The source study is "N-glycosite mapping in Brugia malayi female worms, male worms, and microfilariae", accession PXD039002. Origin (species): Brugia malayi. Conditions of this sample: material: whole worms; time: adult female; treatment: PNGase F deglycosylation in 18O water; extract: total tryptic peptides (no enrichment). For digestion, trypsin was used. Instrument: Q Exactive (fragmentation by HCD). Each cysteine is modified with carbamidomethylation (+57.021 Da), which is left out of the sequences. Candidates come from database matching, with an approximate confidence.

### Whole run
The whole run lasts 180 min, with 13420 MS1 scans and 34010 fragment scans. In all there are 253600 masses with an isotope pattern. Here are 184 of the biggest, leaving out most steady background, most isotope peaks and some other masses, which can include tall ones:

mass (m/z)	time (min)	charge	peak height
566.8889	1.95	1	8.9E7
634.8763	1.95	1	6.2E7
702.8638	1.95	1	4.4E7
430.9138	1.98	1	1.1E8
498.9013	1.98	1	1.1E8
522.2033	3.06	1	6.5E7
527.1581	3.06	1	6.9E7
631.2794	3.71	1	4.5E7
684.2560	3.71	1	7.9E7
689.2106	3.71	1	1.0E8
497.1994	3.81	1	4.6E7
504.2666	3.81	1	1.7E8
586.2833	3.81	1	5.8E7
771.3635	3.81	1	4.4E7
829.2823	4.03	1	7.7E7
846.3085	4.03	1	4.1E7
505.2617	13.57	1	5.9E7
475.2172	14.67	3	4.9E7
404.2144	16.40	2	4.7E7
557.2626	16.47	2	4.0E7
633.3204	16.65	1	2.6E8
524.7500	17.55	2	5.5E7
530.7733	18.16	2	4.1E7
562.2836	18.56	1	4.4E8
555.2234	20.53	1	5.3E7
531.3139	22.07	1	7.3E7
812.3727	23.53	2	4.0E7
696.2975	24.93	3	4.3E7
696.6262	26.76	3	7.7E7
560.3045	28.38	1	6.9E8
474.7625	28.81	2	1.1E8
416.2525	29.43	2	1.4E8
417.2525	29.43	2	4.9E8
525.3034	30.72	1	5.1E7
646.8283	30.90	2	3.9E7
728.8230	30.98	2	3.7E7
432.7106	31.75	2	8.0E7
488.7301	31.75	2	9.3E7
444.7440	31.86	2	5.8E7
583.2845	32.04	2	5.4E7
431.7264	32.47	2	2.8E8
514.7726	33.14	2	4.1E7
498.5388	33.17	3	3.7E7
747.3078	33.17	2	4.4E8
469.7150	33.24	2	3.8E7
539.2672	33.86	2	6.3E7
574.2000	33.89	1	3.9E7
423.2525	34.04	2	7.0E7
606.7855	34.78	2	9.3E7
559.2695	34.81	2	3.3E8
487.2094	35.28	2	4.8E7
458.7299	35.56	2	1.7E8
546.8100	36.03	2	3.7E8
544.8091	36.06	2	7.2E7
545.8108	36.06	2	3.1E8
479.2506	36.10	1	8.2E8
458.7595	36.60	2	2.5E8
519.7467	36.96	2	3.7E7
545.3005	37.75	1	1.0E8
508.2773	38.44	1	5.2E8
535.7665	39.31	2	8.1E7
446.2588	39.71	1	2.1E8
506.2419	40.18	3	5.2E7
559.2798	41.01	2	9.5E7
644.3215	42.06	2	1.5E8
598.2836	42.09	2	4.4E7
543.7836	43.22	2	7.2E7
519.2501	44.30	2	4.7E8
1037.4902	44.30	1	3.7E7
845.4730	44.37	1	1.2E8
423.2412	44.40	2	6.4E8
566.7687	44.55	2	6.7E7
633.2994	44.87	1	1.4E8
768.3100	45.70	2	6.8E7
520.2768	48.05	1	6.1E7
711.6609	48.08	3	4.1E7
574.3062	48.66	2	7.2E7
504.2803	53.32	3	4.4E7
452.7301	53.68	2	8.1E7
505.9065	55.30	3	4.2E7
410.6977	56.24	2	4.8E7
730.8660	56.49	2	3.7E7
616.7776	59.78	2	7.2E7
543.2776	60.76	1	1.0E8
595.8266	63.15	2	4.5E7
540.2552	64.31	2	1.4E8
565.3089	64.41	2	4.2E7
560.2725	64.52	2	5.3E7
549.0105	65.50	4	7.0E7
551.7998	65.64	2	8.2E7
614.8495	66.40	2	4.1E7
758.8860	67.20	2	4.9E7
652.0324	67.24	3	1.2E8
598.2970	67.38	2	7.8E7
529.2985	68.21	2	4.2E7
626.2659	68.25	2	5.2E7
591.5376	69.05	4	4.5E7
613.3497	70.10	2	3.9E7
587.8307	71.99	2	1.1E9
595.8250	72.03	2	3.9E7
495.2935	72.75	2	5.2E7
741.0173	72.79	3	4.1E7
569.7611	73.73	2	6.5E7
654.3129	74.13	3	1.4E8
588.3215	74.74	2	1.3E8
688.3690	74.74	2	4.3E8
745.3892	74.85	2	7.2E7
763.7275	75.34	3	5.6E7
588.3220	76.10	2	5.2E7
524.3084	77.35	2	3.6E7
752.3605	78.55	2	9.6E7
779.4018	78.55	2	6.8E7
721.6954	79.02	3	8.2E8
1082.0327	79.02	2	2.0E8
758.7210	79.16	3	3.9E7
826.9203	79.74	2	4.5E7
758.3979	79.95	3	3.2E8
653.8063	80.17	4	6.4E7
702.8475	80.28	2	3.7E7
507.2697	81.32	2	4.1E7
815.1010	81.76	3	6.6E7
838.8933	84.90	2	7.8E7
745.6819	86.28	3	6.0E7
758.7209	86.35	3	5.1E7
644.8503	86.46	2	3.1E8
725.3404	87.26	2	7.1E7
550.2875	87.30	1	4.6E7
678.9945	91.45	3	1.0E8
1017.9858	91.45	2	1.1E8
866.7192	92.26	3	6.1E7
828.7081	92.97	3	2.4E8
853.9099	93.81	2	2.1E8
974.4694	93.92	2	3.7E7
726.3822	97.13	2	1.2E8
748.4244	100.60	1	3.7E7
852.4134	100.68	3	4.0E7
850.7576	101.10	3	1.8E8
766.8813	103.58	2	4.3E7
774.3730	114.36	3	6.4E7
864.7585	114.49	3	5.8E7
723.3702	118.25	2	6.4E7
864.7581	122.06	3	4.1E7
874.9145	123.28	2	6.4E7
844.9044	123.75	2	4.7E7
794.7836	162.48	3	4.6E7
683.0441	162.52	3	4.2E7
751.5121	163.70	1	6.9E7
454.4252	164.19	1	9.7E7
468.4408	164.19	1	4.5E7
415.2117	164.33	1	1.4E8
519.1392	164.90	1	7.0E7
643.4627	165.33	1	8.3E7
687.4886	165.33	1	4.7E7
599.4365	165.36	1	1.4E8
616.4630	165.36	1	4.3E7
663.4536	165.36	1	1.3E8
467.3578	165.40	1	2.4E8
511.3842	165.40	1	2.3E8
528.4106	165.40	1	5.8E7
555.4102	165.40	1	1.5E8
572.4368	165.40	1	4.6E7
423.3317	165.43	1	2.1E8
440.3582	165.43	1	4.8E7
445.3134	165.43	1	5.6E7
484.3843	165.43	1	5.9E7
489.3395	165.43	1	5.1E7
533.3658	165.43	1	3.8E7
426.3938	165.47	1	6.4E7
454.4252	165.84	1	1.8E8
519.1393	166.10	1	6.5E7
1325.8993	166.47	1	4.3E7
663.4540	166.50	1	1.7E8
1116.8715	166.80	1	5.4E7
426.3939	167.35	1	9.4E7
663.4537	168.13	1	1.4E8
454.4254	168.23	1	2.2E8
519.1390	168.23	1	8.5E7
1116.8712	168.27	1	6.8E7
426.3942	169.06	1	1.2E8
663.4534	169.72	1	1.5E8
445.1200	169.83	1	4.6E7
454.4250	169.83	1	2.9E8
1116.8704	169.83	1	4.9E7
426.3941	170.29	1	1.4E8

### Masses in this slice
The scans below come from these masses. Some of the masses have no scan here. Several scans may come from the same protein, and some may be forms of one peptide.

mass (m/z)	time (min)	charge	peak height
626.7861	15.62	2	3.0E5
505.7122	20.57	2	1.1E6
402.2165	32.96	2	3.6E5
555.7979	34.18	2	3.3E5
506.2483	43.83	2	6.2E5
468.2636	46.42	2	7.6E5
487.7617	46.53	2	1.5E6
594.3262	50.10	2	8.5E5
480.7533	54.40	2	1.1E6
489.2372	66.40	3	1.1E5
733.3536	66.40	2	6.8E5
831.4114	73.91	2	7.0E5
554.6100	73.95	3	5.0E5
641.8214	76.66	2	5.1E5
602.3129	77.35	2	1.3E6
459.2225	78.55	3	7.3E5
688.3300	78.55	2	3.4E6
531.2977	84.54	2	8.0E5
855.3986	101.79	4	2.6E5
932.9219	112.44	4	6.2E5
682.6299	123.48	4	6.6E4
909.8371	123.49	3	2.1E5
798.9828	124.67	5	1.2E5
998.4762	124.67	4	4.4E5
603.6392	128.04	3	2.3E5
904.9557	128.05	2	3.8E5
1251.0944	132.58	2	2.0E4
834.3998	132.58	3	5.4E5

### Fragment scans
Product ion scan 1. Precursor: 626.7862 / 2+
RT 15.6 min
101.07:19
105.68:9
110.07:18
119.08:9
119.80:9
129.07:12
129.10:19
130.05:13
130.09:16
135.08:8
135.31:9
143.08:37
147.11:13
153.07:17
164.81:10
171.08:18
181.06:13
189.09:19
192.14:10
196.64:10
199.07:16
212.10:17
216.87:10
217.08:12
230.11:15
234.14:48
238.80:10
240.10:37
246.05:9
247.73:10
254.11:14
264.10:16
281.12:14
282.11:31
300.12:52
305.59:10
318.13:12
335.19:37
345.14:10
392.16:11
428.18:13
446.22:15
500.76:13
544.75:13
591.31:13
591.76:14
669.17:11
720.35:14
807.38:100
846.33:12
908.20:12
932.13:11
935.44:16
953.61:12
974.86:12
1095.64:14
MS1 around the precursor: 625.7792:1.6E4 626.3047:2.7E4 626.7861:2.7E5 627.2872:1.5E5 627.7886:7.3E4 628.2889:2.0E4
Fragment matches:
147.11 y1 +K
234.14 y2 +S
335.19 y3 +T
591.31 y5 +QQ
720.35 y6 +E
807.38 y7 +S
935.44 y8 +Q
130.05 b1 +(+42.01)-S
217.08 b2 +S
318.13 b3 +T
129.10 y1-H2O
130.09 y1-NH3
446.22 y4-NH3
199.07 b2-H2O
300.12 b3-H2O
428.18 b4-H2O
189.09 a2
212.10 internal TQ-H2O
230.11 internal TQ
345.14 internal QSE
101.07 imm Q
Top candidate: (+42.01)-SSTQSEQQTSK
Conf.: high, 99%
Alternative assignments: none close
From: 26S protease regulatory subunit 6A, putative (bma-rpt-5, A0A0K0JEX2)

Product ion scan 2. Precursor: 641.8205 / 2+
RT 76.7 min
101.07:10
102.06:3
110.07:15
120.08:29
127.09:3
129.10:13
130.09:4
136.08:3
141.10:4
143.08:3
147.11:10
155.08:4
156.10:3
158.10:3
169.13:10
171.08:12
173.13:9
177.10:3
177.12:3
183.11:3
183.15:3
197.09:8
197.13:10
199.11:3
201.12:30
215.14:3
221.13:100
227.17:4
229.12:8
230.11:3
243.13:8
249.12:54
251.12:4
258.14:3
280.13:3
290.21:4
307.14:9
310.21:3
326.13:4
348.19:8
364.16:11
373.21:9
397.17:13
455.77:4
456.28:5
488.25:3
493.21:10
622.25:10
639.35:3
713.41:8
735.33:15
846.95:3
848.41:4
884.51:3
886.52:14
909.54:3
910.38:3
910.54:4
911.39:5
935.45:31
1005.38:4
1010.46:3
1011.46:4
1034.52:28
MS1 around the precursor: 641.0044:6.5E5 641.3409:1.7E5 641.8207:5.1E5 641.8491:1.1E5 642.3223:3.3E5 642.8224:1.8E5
Fragment matches:
147.11 y1 +K
307.14 y2 +C
364.16 y3 +G
493.21 y4 +E
622.25 y5 +E
735.33 y6 +L
848.41 y7 +I
935.45 y8 +S
1034.52 y9 +V
249.12 b2 +TF
348.19 b3 +V
129.10 y1-H2O
130.09 y1-NH3
221.13 a2
173.13 internal SI-CO
183.11 internal SI-H2O
201.12 internal SI
215.14 internal LE-CO
227.17 internal IL
243.13 internal LE
102.06 imm E
120.08 imm F
Top candidate: TFVSILEEGCK
Conf.: high, 99%
Alternative assignments: none close
From: BMA-RDE-4 (Bma-rde-4, A0A0J9Y0J0)

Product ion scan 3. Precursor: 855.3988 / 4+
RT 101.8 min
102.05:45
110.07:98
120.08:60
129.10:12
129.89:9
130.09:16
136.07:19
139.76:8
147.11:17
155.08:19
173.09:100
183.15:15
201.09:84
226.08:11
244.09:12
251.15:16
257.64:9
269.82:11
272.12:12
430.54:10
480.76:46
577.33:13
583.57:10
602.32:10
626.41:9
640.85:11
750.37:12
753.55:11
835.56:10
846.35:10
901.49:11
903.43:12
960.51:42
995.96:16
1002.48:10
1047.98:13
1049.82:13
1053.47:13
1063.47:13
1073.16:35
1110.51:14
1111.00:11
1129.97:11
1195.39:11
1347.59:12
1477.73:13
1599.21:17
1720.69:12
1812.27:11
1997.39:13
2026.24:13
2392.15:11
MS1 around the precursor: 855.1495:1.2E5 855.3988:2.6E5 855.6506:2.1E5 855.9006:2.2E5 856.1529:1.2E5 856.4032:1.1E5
Fragment matches:
147.11 y1 +K
750.37 y6
960.51 y8 +PL
480.76 y8++
995.96 y17++
1053.47 y18++ +D
1073.16 y28+++
201.09 b2 +AE
272.12 b3 +A
129.10 y1-H2O
130.09 y1-NH3
173.09 a2
226.08 internal NE-H2O
244.09 internal NE
251.15 internal HL
102.05 imm E
110.07 imm H
120.08 imm F
Top candidate: AEASFEHLAELNDSVTCHLSMDPLNENFVK at M+1
Conf.: fairly high, 85%
Alternative assignments: none close
From: E1 ubiquitin-activating enzyme (Bma-uba-1, A0A1I9G3P0)

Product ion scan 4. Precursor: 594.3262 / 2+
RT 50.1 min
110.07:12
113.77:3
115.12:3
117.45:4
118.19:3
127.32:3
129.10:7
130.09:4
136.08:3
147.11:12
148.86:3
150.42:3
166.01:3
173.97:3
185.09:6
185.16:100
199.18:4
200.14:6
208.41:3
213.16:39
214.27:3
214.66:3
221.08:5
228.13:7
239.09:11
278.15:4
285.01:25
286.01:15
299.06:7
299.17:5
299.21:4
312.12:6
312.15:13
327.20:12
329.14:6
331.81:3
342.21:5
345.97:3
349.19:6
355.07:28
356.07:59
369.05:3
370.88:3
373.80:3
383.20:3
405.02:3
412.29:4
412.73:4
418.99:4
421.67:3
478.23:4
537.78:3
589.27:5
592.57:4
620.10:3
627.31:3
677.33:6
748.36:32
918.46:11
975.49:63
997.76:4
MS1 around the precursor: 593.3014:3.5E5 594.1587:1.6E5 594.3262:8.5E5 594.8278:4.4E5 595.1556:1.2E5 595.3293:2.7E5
Fragment matches:
147.11 y1 +K
278.15 y2 +M
349.19 y3 +A
478.23 y4 +E
677.33 y6 +AQ
748.36 y7 +A
918.46 y9 +GI
975.49 y10 +G
537.78 y11++ +V
213.16 b2 +IV
327.20 b4 +GG
129.10 y1-H2O
130.09 y1-NH3
589.27 y5-NH3
185.16 a2
299.21 a4
228.13 internal GGI
299.17 internal GGIA
329.14 internal AQE
Top candidate: IVGGIAAQEAMK
Conf.: high, 99%
Alternative assignments: none close
From: E1 ubiquitin-activating enzyme (Bma-uba-1, A0A1I9G3P0)

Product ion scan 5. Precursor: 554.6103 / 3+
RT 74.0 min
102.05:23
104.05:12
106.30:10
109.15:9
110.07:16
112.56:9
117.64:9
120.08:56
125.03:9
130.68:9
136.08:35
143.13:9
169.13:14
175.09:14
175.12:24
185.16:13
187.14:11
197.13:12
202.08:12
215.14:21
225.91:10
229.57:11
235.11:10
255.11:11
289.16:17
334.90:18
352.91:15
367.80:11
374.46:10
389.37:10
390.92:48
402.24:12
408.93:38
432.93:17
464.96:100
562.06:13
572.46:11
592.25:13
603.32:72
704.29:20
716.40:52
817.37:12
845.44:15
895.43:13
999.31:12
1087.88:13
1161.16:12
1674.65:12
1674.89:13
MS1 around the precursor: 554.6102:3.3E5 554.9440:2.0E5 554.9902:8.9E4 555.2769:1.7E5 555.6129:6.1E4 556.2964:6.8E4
Fragment matches:
175.12 y1 +R
289.16 y2 +N
402.24 y3 +L
603.32 y5 +SN
716.40 y6 +I
845.44 y7 +E
215.14 b2 +IT
704.29 b6
817.37 b7 +I
197.13 b2-H2O
187.14 a2
102.05 imm E
104.05 imm M
Top candidate: ITDMDQIEISNLNR
Conf.: high, 99%
Alternative assignments: none close
From: E1 ubiquitin-activating enzyme (Bma-uba-1, A0A1I9G3P0)

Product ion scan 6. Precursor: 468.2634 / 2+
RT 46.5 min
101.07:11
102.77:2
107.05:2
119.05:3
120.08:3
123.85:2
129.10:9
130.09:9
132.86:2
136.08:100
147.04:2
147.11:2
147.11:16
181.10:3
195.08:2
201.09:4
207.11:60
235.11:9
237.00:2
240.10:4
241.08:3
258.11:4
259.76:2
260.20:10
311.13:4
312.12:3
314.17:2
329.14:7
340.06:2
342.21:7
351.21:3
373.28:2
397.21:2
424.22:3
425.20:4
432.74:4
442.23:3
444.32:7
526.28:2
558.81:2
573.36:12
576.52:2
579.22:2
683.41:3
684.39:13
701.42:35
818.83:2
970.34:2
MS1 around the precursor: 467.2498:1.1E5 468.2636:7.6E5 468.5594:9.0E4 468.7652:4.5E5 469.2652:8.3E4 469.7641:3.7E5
Fragment matches:
147.11 y1 +K
260.20 y2 +L
373.28 y3 +L
444.32 y4 +A
573.36 y5 +E
701.42 y6 +Q
351.21 y6++
432.74 y7++ +Y
235.11 b2 +AY
129.10 y1-H2O
130.09 y1-NH3
683.41 y6-H2O
684.39 y6-NH3
342.21 y6-H2O++
207.11 a2
201.09 internal EA
240.10 internal QE-H2O
258.11 internal QE
311.13 internal QEA-H2O
314.17 internal EAL
329.14 internal QEA
442.23 internal QEAL
101.07 imm Q
136.08 imm Y
Top candidate: AYQEALLK
Conf.: high, 99%
Alternative assignments: none close
From: E1 ubiquitin-activating enzyme (Bma-uba-1, A0A1I9G3P0)

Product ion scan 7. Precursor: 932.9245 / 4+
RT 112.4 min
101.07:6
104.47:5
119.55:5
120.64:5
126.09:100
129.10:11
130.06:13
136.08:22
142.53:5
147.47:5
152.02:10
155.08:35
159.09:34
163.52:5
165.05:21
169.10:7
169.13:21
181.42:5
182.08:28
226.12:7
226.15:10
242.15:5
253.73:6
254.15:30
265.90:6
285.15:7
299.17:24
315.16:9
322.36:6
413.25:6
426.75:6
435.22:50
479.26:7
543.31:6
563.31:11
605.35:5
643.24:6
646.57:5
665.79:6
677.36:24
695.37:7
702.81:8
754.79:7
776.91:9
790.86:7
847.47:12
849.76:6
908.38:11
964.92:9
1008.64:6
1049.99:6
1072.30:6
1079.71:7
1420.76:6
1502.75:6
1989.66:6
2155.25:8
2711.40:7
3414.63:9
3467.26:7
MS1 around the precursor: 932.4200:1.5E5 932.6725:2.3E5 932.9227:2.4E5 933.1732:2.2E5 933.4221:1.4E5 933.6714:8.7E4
Fragment matches: none made
Top candidate: unassigned

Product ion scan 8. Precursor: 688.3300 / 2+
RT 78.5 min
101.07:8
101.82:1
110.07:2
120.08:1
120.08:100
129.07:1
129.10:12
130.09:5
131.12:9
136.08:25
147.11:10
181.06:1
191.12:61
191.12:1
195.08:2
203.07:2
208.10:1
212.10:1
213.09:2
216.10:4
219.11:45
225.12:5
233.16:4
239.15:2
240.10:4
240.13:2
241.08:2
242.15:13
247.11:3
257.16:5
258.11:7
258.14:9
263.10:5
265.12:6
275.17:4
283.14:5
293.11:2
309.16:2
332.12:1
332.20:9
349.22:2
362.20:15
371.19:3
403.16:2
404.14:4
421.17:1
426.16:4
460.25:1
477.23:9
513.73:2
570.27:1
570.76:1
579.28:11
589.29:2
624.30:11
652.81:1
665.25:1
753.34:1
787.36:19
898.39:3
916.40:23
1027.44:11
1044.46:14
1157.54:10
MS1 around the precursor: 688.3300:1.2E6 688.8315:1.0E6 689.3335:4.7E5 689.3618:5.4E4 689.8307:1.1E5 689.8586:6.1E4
Fragment matches:
147.11 y1 +K
275.17 y2 +Q
362.20 y3 +S
477.23 y4 +D
624.30 y5 +F
787.36 y6 +Y
916.40 y7 +E
1044.46 y8 +Q
1157.54 y9 +L
579.28 y9++
652.81 y10++ +F
219.11 b2 +AF
332.20 b3 +L
460.25 b4 +Q
589.29 b5 +E
129.10 y1-H2O
130.09 y1-NH3
257.16 y2-H2O
258.14 y2-NH3
898.39 y7-H2O
1027.44 y8-NH3
513.73 y8-H2O++
570.27 y9-H2O++
570.76 y9-NH3++
191.12 a2
203.07 internal DS
216.10 internal SQ
240.10 internal QE-H2O
242.15 internal LQ
258.11 internal QE
263.10 internal FD
265.12 internal EY-CO
293.11 internal EY
371.19 internal LQE
403.16 internal QEY-H2O
421.17 internal QEY
426.16 internal YFD
101.07 imm Q
120.08 imm F
136.08 imm Y
Top candidate: AFLQEYFDSQK
Conf.: high, 99%
Alternative assignments: none close
From: 40S ribosomal protein S12 (bma-rps-12, A0A0J9XLT0)

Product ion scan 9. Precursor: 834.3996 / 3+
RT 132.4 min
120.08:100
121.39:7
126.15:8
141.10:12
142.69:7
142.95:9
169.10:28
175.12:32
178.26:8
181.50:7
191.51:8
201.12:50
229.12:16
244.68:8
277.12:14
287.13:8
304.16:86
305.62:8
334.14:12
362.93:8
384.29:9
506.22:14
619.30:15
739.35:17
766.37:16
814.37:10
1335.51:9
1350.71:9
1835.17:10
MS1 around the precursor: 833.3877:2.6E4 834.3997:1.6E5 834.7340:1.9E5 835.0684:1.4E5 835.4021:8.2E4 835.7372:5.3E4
Fragment matches:
175.12 y1 +R
304.16 y2 +E
506.22 y4 +SD
619.30 y5 +I
766.37 y6 +F
739.35 y13++
229.12 b2 +DL
287.13 y2-NH3
201.12 a2
141.10 internal PA-CO
169.10 internal PA
277.12 internal FE
334.14 internal FEG
120.08 imm F
Top candidate: DLFEGLFTTPAETANQFISDER
Conf.: fairly high, 90%
Alternative assignments: none close
From: E1 ubiquitin-activating enzyme (Bma-uba-1, A0A1I9G3P0)

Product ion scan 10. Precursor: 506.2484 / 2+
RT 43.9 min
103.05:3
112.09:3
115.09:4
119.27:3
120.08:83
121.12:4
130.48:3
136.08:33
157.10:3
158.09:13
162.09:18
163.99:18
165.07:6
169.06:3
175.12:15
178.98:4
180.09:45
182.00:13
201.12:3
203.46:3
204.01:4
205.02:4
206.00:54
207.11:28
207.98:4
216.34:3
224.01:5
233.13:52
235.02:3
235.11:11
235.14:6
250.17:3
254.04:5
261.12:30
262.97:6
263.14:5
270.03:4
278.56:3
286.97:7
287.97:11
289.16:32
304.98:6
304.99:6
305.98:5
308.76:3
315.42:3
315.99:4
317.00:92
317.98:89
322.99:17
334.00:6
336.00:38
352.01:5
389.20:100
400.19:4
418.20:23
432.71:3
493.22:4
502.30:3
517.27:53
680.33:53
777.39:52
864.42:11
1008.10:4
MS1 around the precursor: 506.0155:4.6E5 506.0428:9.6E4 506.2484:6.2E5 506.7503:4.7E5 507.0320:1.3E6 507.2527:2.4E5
Fragment matches:
175.12 y1 +R
289.16 y3 +GG
418.20 y4 +E
517.27 y5 +V
680.33 y6 +Y
777.39 y7 +P
389.20 y7++
864.42 y8 +S
432.71 y8++
235.11 b2 +FS
158.09 y1-NH3
400.19 y4-H2O
207.11 a2
233.13 internal PY-CO
235.14 internal YV-CO
261.12 internal PY
263.14 internal YV
112.09 imm R-NH3
120.08 imm F
136.08 imm Y
Top candidate: FSPYVEGGR
Conf.: high, 99%
Alternative assignments: none close
From: E1 ubiquitin-activating enzyme (Bma-uba-1, A0A1I9G3P0)

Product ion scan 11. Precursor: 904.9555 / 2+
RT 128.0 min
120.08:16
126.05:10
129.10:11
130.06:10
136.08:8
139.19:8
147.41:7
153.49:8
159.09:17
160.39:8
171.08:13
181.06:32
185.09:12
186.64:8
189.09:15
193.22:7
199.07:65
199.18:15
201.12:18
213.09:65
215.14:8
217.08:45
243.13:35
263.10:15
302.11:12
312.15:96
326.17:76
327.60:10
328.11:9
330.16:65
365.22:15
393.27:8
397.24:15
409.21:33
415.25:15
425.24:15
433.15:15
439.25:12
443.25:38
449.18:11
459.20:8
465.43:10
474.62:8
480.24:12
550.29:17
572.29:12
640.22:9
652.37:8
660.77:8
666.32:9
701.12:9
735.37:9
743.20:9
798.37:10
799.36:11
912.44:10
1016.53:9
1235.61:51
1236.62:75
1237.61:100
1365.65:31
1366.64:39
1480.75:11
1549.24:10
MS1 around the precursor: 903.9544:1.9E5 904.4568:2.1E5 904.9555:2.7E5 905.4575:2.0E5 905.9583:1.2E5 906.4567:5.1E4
Fragment matches:
365.22 y3 +FAK
480.24 y4 +D
666.32 y5 +W
1235.61 y10
217.08 b2 +ES
330.16 b3 +L
443.25 b4 +I
572.29 b5 +E
129.10 y1-H2O
201.12 y2-NH3
199.07 b2-H2O
312.15 b3-H2O
425.24 b4-H2O
189.09 a2
415.25 a4
326.17 internal PDI
433.15 internal MWD
439.25 internal PDIL
449.18 internal WDF
120.08 imm F
159.09 imm W
1236.62 y10 isotope
1237.61 y10 2nd isotope
Top candidate: ESLIEPDILMWDFAK at M+2
Conf.: high, 99%
Alternative assignments: none close
From: E1 ubiquitin-activating enzyme (Bma-uba-1, A0A1I9G3P0)

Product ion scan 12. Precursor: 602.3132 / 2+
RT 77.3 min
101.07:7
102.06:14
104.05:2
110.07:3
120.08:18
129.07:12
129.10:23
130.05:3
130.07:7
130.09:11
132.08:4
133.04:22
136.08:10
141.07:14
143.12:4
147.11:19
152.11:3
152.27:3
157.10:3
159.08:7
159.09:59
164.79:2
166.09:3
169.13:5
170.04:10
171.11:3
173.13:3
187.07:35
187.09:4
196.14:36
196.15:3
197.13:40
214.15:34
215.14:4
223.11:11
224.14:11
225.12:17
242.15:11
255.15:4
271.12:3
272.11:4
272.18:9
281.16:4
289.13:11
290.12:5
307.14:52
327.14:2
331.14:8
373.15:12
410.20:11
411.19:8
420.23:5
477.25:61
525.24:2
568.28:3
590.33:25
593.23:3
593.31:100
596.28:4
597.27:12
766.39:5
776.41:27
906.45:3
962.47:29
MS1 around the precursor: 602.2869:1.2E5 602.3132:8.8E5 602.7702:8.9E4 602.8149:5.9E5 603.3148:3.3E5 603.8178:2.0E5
Fragment matches:
147.11 y1 +K
307.14 y2 +C
420.23 y3 +L
477.25 y4 +G
590.33 y5 +I
776.41 y6 +W
962.47 y8 +GE
242.15 b2 +QL
129.10 y1-H2O
130.09 y1-NH3
289.13 y2-H2O
290.12 y2-NH3
224.14 b2-H2O
225.12 b2-NH3
281.16 b3-H2O
410.20 b4-H2O
411.19 b4-NH3
596.28 b5-H2O
597.27 b5-NH3
766.39 b7-H2O
101.07 a1
214.15 a2
593.31 prec-H2O++
143.12 internal LG-CO
159.08 internal GE-CO
171.11 internal LG
187.07 internal GE
331.14 internal GLC
373.15 internal GEW
102.06 imm E
133.04 imm C(cam)
159.09 imm W
Top candidate: QLGEWIGLCK
Conf.: high, 99%
Alternative assignments: none close
From: 40S ribosomal protein S12 (bma-rps-12, A0A0J9XLT0)

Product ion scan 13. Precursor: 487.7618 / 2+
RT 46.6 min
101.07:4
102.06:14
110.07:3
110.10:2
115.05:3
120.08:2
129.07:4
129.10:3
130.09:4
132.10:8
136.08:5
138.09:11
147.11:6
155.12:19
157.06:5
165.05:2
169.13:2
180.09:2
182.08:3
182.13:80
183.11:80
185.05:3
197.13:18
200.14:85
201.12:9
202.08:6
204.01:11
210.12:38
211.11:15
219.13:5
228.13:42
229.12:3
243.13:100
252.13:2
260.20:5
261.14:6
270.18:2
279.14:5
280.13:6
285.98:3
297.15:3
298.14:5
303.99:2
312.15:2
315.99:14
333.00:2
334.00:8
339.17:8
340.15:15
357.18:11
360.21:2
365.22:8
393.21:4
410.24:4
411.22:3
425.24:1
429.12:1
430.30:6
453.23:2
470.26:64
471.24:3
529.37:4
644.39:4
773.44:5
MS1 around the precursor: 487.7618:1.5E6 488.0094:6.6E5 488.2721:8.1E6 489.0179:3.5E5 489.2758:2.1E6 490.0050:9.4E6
Fragment matches:
147.11 y1 +K
260.20 y2 +L
430.30 y4 +GL
529.37 y5 +V
644.39 y6 +D
773.44 y7 +E
202.08 b2 +SN
129.10 y1-H2O
130.09 y1-NH3
185.05 b2-NH3
429.12 b4-NH3
102.06 imm E
Top candidate: SNEDVGLLK
Conf.: fairly high, 90%
Alternative assignments: none close
From: E1 ubiquitin-activating enzyme (Bma-uba-1, A0A1I9G3P0)

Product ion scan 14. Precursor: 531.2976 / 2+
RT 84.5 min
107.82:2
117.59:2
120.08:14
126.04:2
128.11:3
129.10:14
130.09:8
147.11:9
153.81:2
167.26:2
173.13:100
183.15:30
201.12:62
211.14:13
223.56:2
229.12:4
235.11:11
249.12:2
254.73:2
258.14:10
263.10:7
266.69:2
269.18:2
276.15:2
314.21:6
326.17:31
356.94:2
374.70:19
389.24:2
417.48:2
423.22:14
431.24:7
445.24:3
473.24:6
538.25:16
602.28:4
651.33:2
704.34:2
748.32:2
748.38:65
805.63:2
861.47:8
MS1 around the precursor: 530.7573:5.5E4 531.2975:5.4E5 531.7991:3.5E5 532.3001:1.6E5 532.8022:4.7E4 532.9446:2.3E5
Fragment matches:
147.11 y1 +K
276.15 y2 +E
423.22 y3 +F
538.25 y4 +D
651.33 y5 +I
326.17 y5++
748.38 y6 +P
374.70 y6++
861.47 y7 +I
431.24 y7++
201.12 b2 +SL
314.21 b3 +I
129.10 y1-H2O
130.09 y1-NH3
258.14 y2-H2O
173.13 a2
183.15 internal IP-CO
211.14 internal IP
229.12 internal ID
235.11 internal DF-CO
263.10 internal DF
473.24 internal PIDF
602.28 internal PIDFE
120.08 imm F
Top candidate: SLIPIDFEK
Conf.: high, 99%
Alternative assignments: none close
From: E1 ubiquitin-activating enzyme (Bma-uba-1, A0A1I9G3P0)

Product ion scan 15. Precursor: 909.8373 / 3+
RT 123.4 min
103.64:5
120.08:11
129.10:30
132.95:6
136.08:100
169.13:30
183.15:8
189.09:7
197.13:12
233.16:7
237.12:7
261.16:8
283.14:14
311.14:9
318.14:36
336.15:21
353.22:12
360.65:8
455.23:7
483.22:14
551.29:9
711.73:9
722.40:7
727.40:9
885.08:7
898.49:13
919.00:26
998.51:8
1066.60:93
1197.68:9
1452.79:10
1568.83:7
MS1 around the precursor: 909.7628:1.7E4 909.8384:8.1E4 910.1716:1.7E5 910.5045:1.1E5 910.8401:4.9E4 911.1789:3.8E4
Fragment matches:
261.16 y2 +NK
898.49 y9
1452.79 y14
919.00 y18++
1066.60 y21++ +PVV
336.15 b3 +ATY
483.22 b4 +F
129.10 y1-H2O
727.40 y7-NH3
318.14 b3-H2O
455.23 a4
169.13 internal PV-CO
197.13 internal PV
283.14 internal YF-CO
311.14 internal YF
353.22 internal PVVG
120.08 imm F
136.08 imm Y
Top candidate: ATYFLPVVGLVDPSELKPGDLVGVNK
Conf.: fairly high, 90%
Alternative assignments: none close
From: 26S protease regulatory subunit 6A, putative (bma-rpt-5, A0A0K0JEX2)

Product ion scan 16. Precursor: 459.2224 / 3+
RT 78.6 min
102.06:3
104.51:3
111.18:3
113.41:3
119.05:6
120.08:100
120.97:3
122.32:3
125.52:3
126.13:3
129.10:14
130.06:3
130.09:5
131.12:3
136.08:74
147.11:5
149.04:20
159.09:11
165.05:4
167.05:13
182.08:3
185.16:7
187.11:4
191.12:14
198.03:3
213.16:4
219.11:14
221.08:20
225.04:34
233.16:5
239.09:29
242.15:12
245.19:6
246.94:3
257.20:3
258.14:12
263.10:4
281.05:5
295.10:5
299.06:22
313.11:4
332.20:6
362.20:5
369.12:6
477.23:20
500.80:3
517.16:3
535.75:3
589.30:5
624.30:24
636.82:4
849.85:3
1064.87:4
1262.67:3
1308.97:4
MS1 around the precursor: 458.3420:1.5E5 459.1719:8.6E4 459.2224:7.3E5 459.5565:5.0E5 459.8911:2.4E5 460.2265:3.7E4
Same neutral mass as scan 8, in a different charge state and at about the same time. Shared peaks include scan 8's b2, b3, b5, y1, y3, y4 and y5.
Fragment matches:
147.11 y1 +K
362.20 y3 +SQ
477.23 y4 +D
624.30 y5 +F
219.11 b2 +AF
332.20 b3 +L
589.30 b5 +QE
129.10 y1-H2O
130.09 y1-NH3
258.14 y2-NH3
191.12 a2
242.15 internal LQ
263.10 internal FD
102.06 imm E
120.08 imm F
136.08 imm Y
Top candidate: AFLQEYFDSQK
Conf.: high, 99%
Alternative assignments: none close
From: 40S ribosomal protein S12 (bma-rps-12, A0A0J9XLT0)

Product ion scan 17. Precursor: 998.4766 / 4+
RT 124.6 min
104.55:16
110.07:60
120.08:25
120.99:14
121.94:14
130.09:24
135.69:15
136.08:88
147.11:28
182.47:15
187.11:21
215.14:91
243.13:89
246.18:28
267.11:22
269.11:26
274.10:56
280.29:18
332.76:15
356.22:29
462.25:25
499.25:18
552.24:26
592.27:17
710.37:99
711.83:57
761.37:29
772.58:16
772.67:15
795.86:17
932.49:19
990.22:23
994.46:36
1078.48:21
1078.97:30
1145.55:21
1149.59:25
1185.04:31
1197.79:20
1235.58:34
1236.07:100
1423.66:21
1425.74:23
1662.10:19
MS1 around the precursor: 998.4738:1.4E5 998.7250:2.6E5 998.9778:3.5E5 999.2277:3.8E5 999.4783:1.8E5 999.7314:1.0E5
Fragment matches:
147.11 y1 +K
246.18 y2 +V
462.25 y4 +SE
710.37 y6 +TF
1185.04 y21++
1235.58 y22++ +T
243.13 b2 +EL
356.22 b3 +L
1149.59 b10
711.83 b13++ +TGD
761.37 b14++ +V
130.09 y1-NH3
215.14 a2
267.11 internal EH
269.11 internal MH
274.10 internal TGD
110.07 imm H
120.08 imm F
136.08 imm Y
Top candidate: ELLIEHVDAETGDVTTLDNVMHGLEDGDYVTFSEVK
Conf.: fairly high, 90%
Alternative assignments: none close
From: E1 ubiquitin-activating enzyme (Bma-uba-1, A0A1I9G3P0)

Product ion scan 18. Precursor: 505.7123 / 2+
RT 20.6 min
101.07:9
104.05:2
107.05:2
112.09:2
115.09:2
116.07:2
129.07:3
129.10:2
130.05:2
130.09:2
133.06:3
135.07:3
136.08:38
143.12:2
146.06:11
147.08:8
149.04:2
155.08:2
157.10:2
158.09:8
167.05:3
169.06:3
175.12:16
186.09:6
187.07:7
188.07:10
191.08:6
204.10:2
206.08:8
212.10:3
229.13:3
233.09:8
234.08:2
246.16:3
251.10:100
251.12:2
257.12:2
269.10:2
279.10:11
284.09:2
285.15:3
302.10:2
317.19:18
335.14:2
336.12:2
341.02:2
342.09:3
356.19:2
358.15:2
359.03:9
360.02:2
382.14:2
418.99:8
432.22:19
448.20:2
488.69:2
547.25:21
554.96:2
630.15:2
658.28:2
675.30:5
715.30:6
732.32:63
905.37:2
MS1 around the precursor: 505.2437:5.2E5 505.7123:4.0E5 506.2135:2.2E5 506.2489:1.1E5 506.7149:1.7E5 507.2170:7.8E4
Fragment matches:
175.12 y1 +R
246.16 y2 +A
317.19 y3 +A
432.22 y4 +D
547.25 y5 +D
675.30 y6 +Q
732.32 y7 +G
448.20 y8++ +Y
279.10 b2 +DY
336.12 b3 +G
158.09 y1-NH3
229.13 y2-NH3
658.28 y6-NH3
715.30 y7-NH3
358.15 y7-NH3++
251.10 a2
186.09 internal GQ
187.07 internal DA
302.10 internal DDA
101.07 imm Q
112.09 imm R-NH3
136.08 imm Y
Top candidate: DYGQDDAAR
Conf.: high, 99%
Alternative assignments: none close
From: 40S ribosomal protein S12 (bma-rps-12, A0A0J9XLT0)

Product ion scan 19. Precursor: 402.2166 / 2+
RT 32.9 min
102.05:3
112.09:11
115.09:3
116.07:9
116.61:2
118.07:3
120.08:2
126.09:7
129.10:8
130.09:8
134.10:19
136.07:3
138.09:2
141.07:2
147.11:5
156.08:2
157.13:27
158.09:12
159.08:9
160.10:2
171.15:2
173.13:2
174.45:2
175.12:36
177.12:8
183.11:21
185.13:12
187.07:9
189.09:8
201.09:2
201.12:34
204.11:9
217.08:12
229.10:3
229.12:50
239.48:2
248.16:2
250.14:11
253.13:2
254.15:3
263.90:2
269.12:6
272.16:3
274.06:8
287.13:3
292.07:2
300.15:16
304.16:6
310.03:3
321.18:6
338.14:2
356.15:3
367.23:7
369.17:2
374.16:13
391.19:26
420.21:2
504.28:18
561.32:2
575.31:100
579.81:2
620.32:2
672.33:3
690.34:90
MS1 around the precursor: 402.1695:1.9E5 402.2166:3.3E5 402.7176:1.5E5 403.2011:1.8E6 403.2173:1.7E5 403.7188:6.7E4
Fragment matches:
175.12 y1 +R
304.16 y2 +E
391.19 y3 +S
504.28 y4 +L
575.31 y5 +A
690.34 y6 +D
229.12 b2 +ID
300.15 b3 +A
158.09 y1-NH3
287.13 y2-NH3
374.16 y3-NH3
672.33 y6-H2O
201.12 a2
272.16 a3
157.13 internal AL-CO
159.08 internal DA-CO
185.13 internal AL
187.07 internal DA
189.09 internal SE-CO
217.08 internal SE
102.05 imm E
112.09 imm R-NH3
Top candidate: IDALSER
Conf.: high, 99%
Alternative assignments: none close
From: E1 ubiquitin-activating enzyme (Bma-uba-1, A0A1I9G3P0)

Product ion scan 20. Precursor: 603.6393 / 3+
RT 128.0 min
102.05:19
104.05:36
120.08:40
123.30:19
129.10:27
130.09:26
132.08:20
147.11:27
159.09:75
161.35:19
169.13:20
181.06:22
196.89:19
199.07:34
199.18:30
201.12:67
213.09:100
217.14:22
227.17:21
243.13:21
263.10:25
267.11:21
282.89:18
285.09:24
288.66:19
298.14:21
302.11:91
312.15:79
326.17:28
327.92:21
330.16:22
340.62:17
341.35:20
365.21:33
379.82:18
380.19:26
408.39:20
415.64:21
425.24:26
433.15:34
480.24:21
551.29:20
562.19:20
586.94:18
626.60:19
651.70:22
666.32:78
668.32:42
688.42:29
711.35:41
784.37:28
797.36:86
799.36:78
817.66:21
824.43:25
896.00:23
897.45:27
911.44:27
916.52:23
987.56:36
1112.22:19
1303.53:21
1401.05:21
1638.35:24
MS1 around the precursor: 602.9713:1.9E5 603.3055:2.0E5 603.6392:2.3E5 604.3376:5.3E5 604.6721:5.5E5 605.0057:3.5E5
Fragment matches:
147.11 y1 +K
365.21 y3 +FA
480.24 y4 +D
666.32 y5 +W
797.36 y6 +M
330.16 b3 +ESL
784.37 b7
897.45 b8 +I
129.10 y1-H2O
130.09 y1-NH3
201.12 y2-NH3
199.07 b2-H2O
312.15 b3-H2O
425.24 b4-H2O
102.05 a1
326.17 internal PDI
433.15 internal MWD
104.05 imm M
120.08 imm F
159.09 imm W
Top candidate: ESLIEPDILMWDFAK at M+2
Conf.: high, 99%
Alternative assignments: none close
From: E1 ubiquitin-activating enzyme (Bma-uba-1, A0A1I9G3P0)

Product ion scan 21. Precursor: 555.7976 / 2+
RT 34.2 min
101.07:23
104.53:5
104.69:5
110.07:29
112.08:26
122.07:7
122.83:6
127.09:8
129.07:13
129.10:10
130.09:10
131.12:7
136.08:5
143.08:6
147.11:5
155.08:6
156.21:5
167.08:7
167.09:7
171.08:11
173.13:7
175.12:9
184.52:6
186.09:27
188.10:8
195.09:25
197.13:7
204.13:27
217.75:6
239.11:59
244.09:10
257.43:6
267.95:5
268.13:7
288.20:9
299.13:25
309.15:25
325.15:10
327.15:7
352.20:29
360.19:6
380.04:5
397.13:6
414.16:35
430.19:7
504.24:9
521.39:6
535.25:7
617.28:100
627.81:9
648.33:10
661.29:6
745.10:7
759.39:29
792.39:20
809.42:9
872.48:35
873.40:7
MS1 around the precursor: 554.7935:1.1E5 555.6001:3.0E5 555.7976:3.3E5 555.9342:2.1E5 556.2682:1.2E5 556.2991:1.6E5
Fragment matches:
175.12 y1 +R
288.20 y2 +I
759.39 y6
872.48 y7 +L
239.11 b2 +TH
352.20 b3 +L
110.07 imm H
Top candidate: THLVENEIR
Conf.: low, 45%
Alternative assignments: none close
From: 26S protease regulatory subunit 6A, putative (bma-rpt-5, A0A0K0JEX2), if the peptide is right

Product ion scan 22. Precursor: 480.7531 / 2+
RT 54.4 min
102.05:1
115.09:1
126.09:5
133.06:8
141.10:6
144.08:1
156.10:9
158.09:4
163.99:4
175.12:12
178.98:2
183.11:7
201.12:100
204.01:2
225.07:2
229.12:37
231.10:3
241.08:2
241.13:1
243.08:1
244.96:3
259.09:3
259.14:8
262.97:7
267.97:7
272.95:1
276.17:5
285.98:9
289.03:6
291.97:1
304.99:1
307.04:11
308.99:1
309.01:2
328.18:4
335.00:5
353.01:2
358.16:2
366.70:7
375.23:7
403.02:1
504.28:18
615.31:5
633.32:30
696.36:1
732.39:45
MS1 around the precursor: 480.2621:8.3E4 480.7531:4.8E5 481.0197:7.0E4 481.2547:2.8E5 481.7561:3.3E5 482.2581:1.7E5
Fragment matches:
175.12 y1 +R
276.17 y2 +T
375.23 y3 +V
504.28 y4 +E
633.32 y5 +E
732.39 y6 +V
366.70 y6++
229.12 b2 +DI
328.18 b3 +V
158.09 y1-NH3
259.14 y2-NH3
615.31 y5-H2O
201.12 a2
231.10 internal EE-CO
241.08 internal EE-H2O
259.09 internal EE
358.16 internal VEE
102.05 imm E
Top candidate: DIVEEVTR
Conf.: high, 99%
Alternative assignments: none close
From: E1 ubiquitin-activating enzyme (Bma-uba-1, A0A1I9G3P0)

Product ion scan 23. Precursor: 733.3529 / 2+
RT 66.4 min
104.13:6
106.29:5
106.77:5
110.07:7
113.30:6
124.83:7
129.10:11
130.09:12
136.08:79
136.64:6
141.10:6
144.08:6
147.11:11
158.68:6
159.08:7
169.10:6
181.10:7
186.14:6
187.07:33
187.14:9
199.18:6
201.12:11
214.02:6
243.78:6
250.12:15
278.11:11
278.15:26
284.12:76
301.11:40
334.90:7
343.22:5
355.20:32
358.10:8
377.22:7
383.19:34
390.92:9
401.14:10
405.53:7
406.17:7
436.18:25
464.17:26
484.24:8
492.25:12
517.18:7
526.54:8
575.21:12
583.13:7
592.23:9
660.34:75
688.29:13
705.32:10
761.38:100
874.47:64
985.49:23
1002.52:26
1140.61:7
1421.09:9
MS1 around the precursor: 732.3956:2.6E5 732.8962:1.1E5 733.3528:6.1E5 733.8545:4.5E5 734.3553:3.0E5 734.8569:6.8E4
Fragment matches:
147.11 y1 +K
278.15 y2 +M
377.22 y3 +V
492.25 y4 +D
660.34 y6 +PA
761.38 y7 +T
874.47 y8 +I
1002.52 y9 +Q
187.07 b2 +AD
301.11 b3 +N
464.17 b4 +Y
592.23 b5 +Q
705.32 b6 +I
129.10 y1-H2O
130.09 y1-NH3
985.49 y9-NH3
575.21 b5-NH3
688.29 b6-NH3
159.08 a2
436.18 a4
141.10 internal PA-CO
169.10 internal PA
250.12 internal NY-CO
278.11 internal NY
284.12 internal PAD
383.19 internal PADV
406.17 internal NYQ
136.08 imm Y
Top candidate: ADNYQITPADVMK
Conf.: high, 99%
Alternative assignments: none close
From: E1 ubiquitin-activating enzyme (Bma-uba-1, A0A1I9G3P0)

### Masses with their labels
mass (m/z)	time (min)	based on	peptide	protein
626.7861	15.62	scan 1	(+42.01)-SSTQSEQQTSK	bma-rpt-5
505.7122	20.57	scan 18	DYGQDDAAR	bma-rps-12
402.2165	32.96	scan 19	IDALSER	Bma-uba-1
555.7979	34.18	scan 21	THLVENEIR (only a guess)	bma-rpt-5, if the peptide is right
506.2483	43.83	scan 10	FSPYVEGGR	Bma-uba-1
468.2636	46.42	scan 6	AYQEALLK	Bma-uba-1
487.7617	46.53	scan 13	SNEDVGLLK	Bma-uba-1
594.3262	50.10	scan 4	IVGGIAAQEAMK	Bma-uba-1
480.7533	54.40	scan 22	DIVEEVTR	Bma-uba-1
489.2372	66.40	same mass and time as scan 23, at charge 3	ADNYQITPADVMK	Bma-uba-1
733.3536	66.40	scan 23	ADNYQITPADVMK	Bma-uba-1
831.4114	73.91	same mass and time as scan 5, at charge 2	ITDMDQIEISNLNR	Bma-uba-1
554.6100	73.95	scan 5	ITDMDQIEISNLNR	Bma-uba-1
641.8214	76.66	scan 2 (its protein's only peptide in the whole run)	TFVSILEEGCK	Bma-rde-4 (rests on one peptide)
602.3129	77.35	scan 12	QLGEWIGLCK	bma-rps-12
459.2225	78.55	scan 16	AFLQEYFDSQK	bma-rps-12
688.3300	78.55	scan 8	AFLQEYFDSQK	bma-rps-12
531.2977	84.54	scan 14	SLIPIDFEK	Bma-uba-1
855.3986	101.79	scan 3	AEASFEHLAELNDSVTCHLSMDPLNENFVK at M+1	Bma-uba-1
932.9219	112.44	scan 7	unassigned	-
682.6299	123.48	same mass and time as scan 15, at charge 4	ATYFLPVVGLVDPSELKPGDLVGVNK	bma-rpt-5
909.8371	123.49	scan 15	ATYFLPVVGLVDPSELKPGDLVGVNK	bma-rpt-5
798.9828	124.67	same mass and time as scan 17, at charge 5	ELLIEHVDAETGDVTTLDNVMHGLEDGDYVTFSEVK	Bma-uba-1
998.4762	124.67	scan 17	ELLIEHVDAETGDVTTLDNVMHGLEDGDYVTFSEVK	Bma-uba-1
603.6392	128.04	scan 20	ESLIEPDILMWDFAK at M+2	Bma-uba-1
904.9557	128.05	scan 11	ESLIEPDILMWDFAK at M+2	Bma-uba-1
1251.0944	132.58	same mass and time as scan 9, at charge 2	DLFEGLFTTPAETANQFISDER	Bma-uba-1
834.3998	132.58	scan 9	DLFEGLFTTPAETANQFISDER	Bma-uba-1

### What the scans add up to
- Scans 1 and 15: 2 peptides of 26S protease regulatory subunit 6A, putative (bma-rpt-5, A0A0K0JEX2). These scans cover residues 2-12 and 130-155 of its 439 residues. Scan 21 may belong here too.
- Scans 3, 4, 5, 6, 9, 10, 11, 13, 14, 17, 19, 20, 22 and 23: 13 peptides of E1 ubiquitin-activating enzyme (Bma-uba-1, A0A1I9G3P0). These scans cover residues 152-181, 242-277, 307-315, 332-346, 375-383, 414-425, 480-487, 521-534, 564-570, 669-690, 867-875, 894-906 and 1040-1047 of its 1081 residues.
- Scans 8, 12, 16 and 18: 3 peptides of 40S ribosomal protein S12 (bma-rps-12, A0A0J9XLT0). These scans cover residues 98-107 and 127-146 of its 148 residues.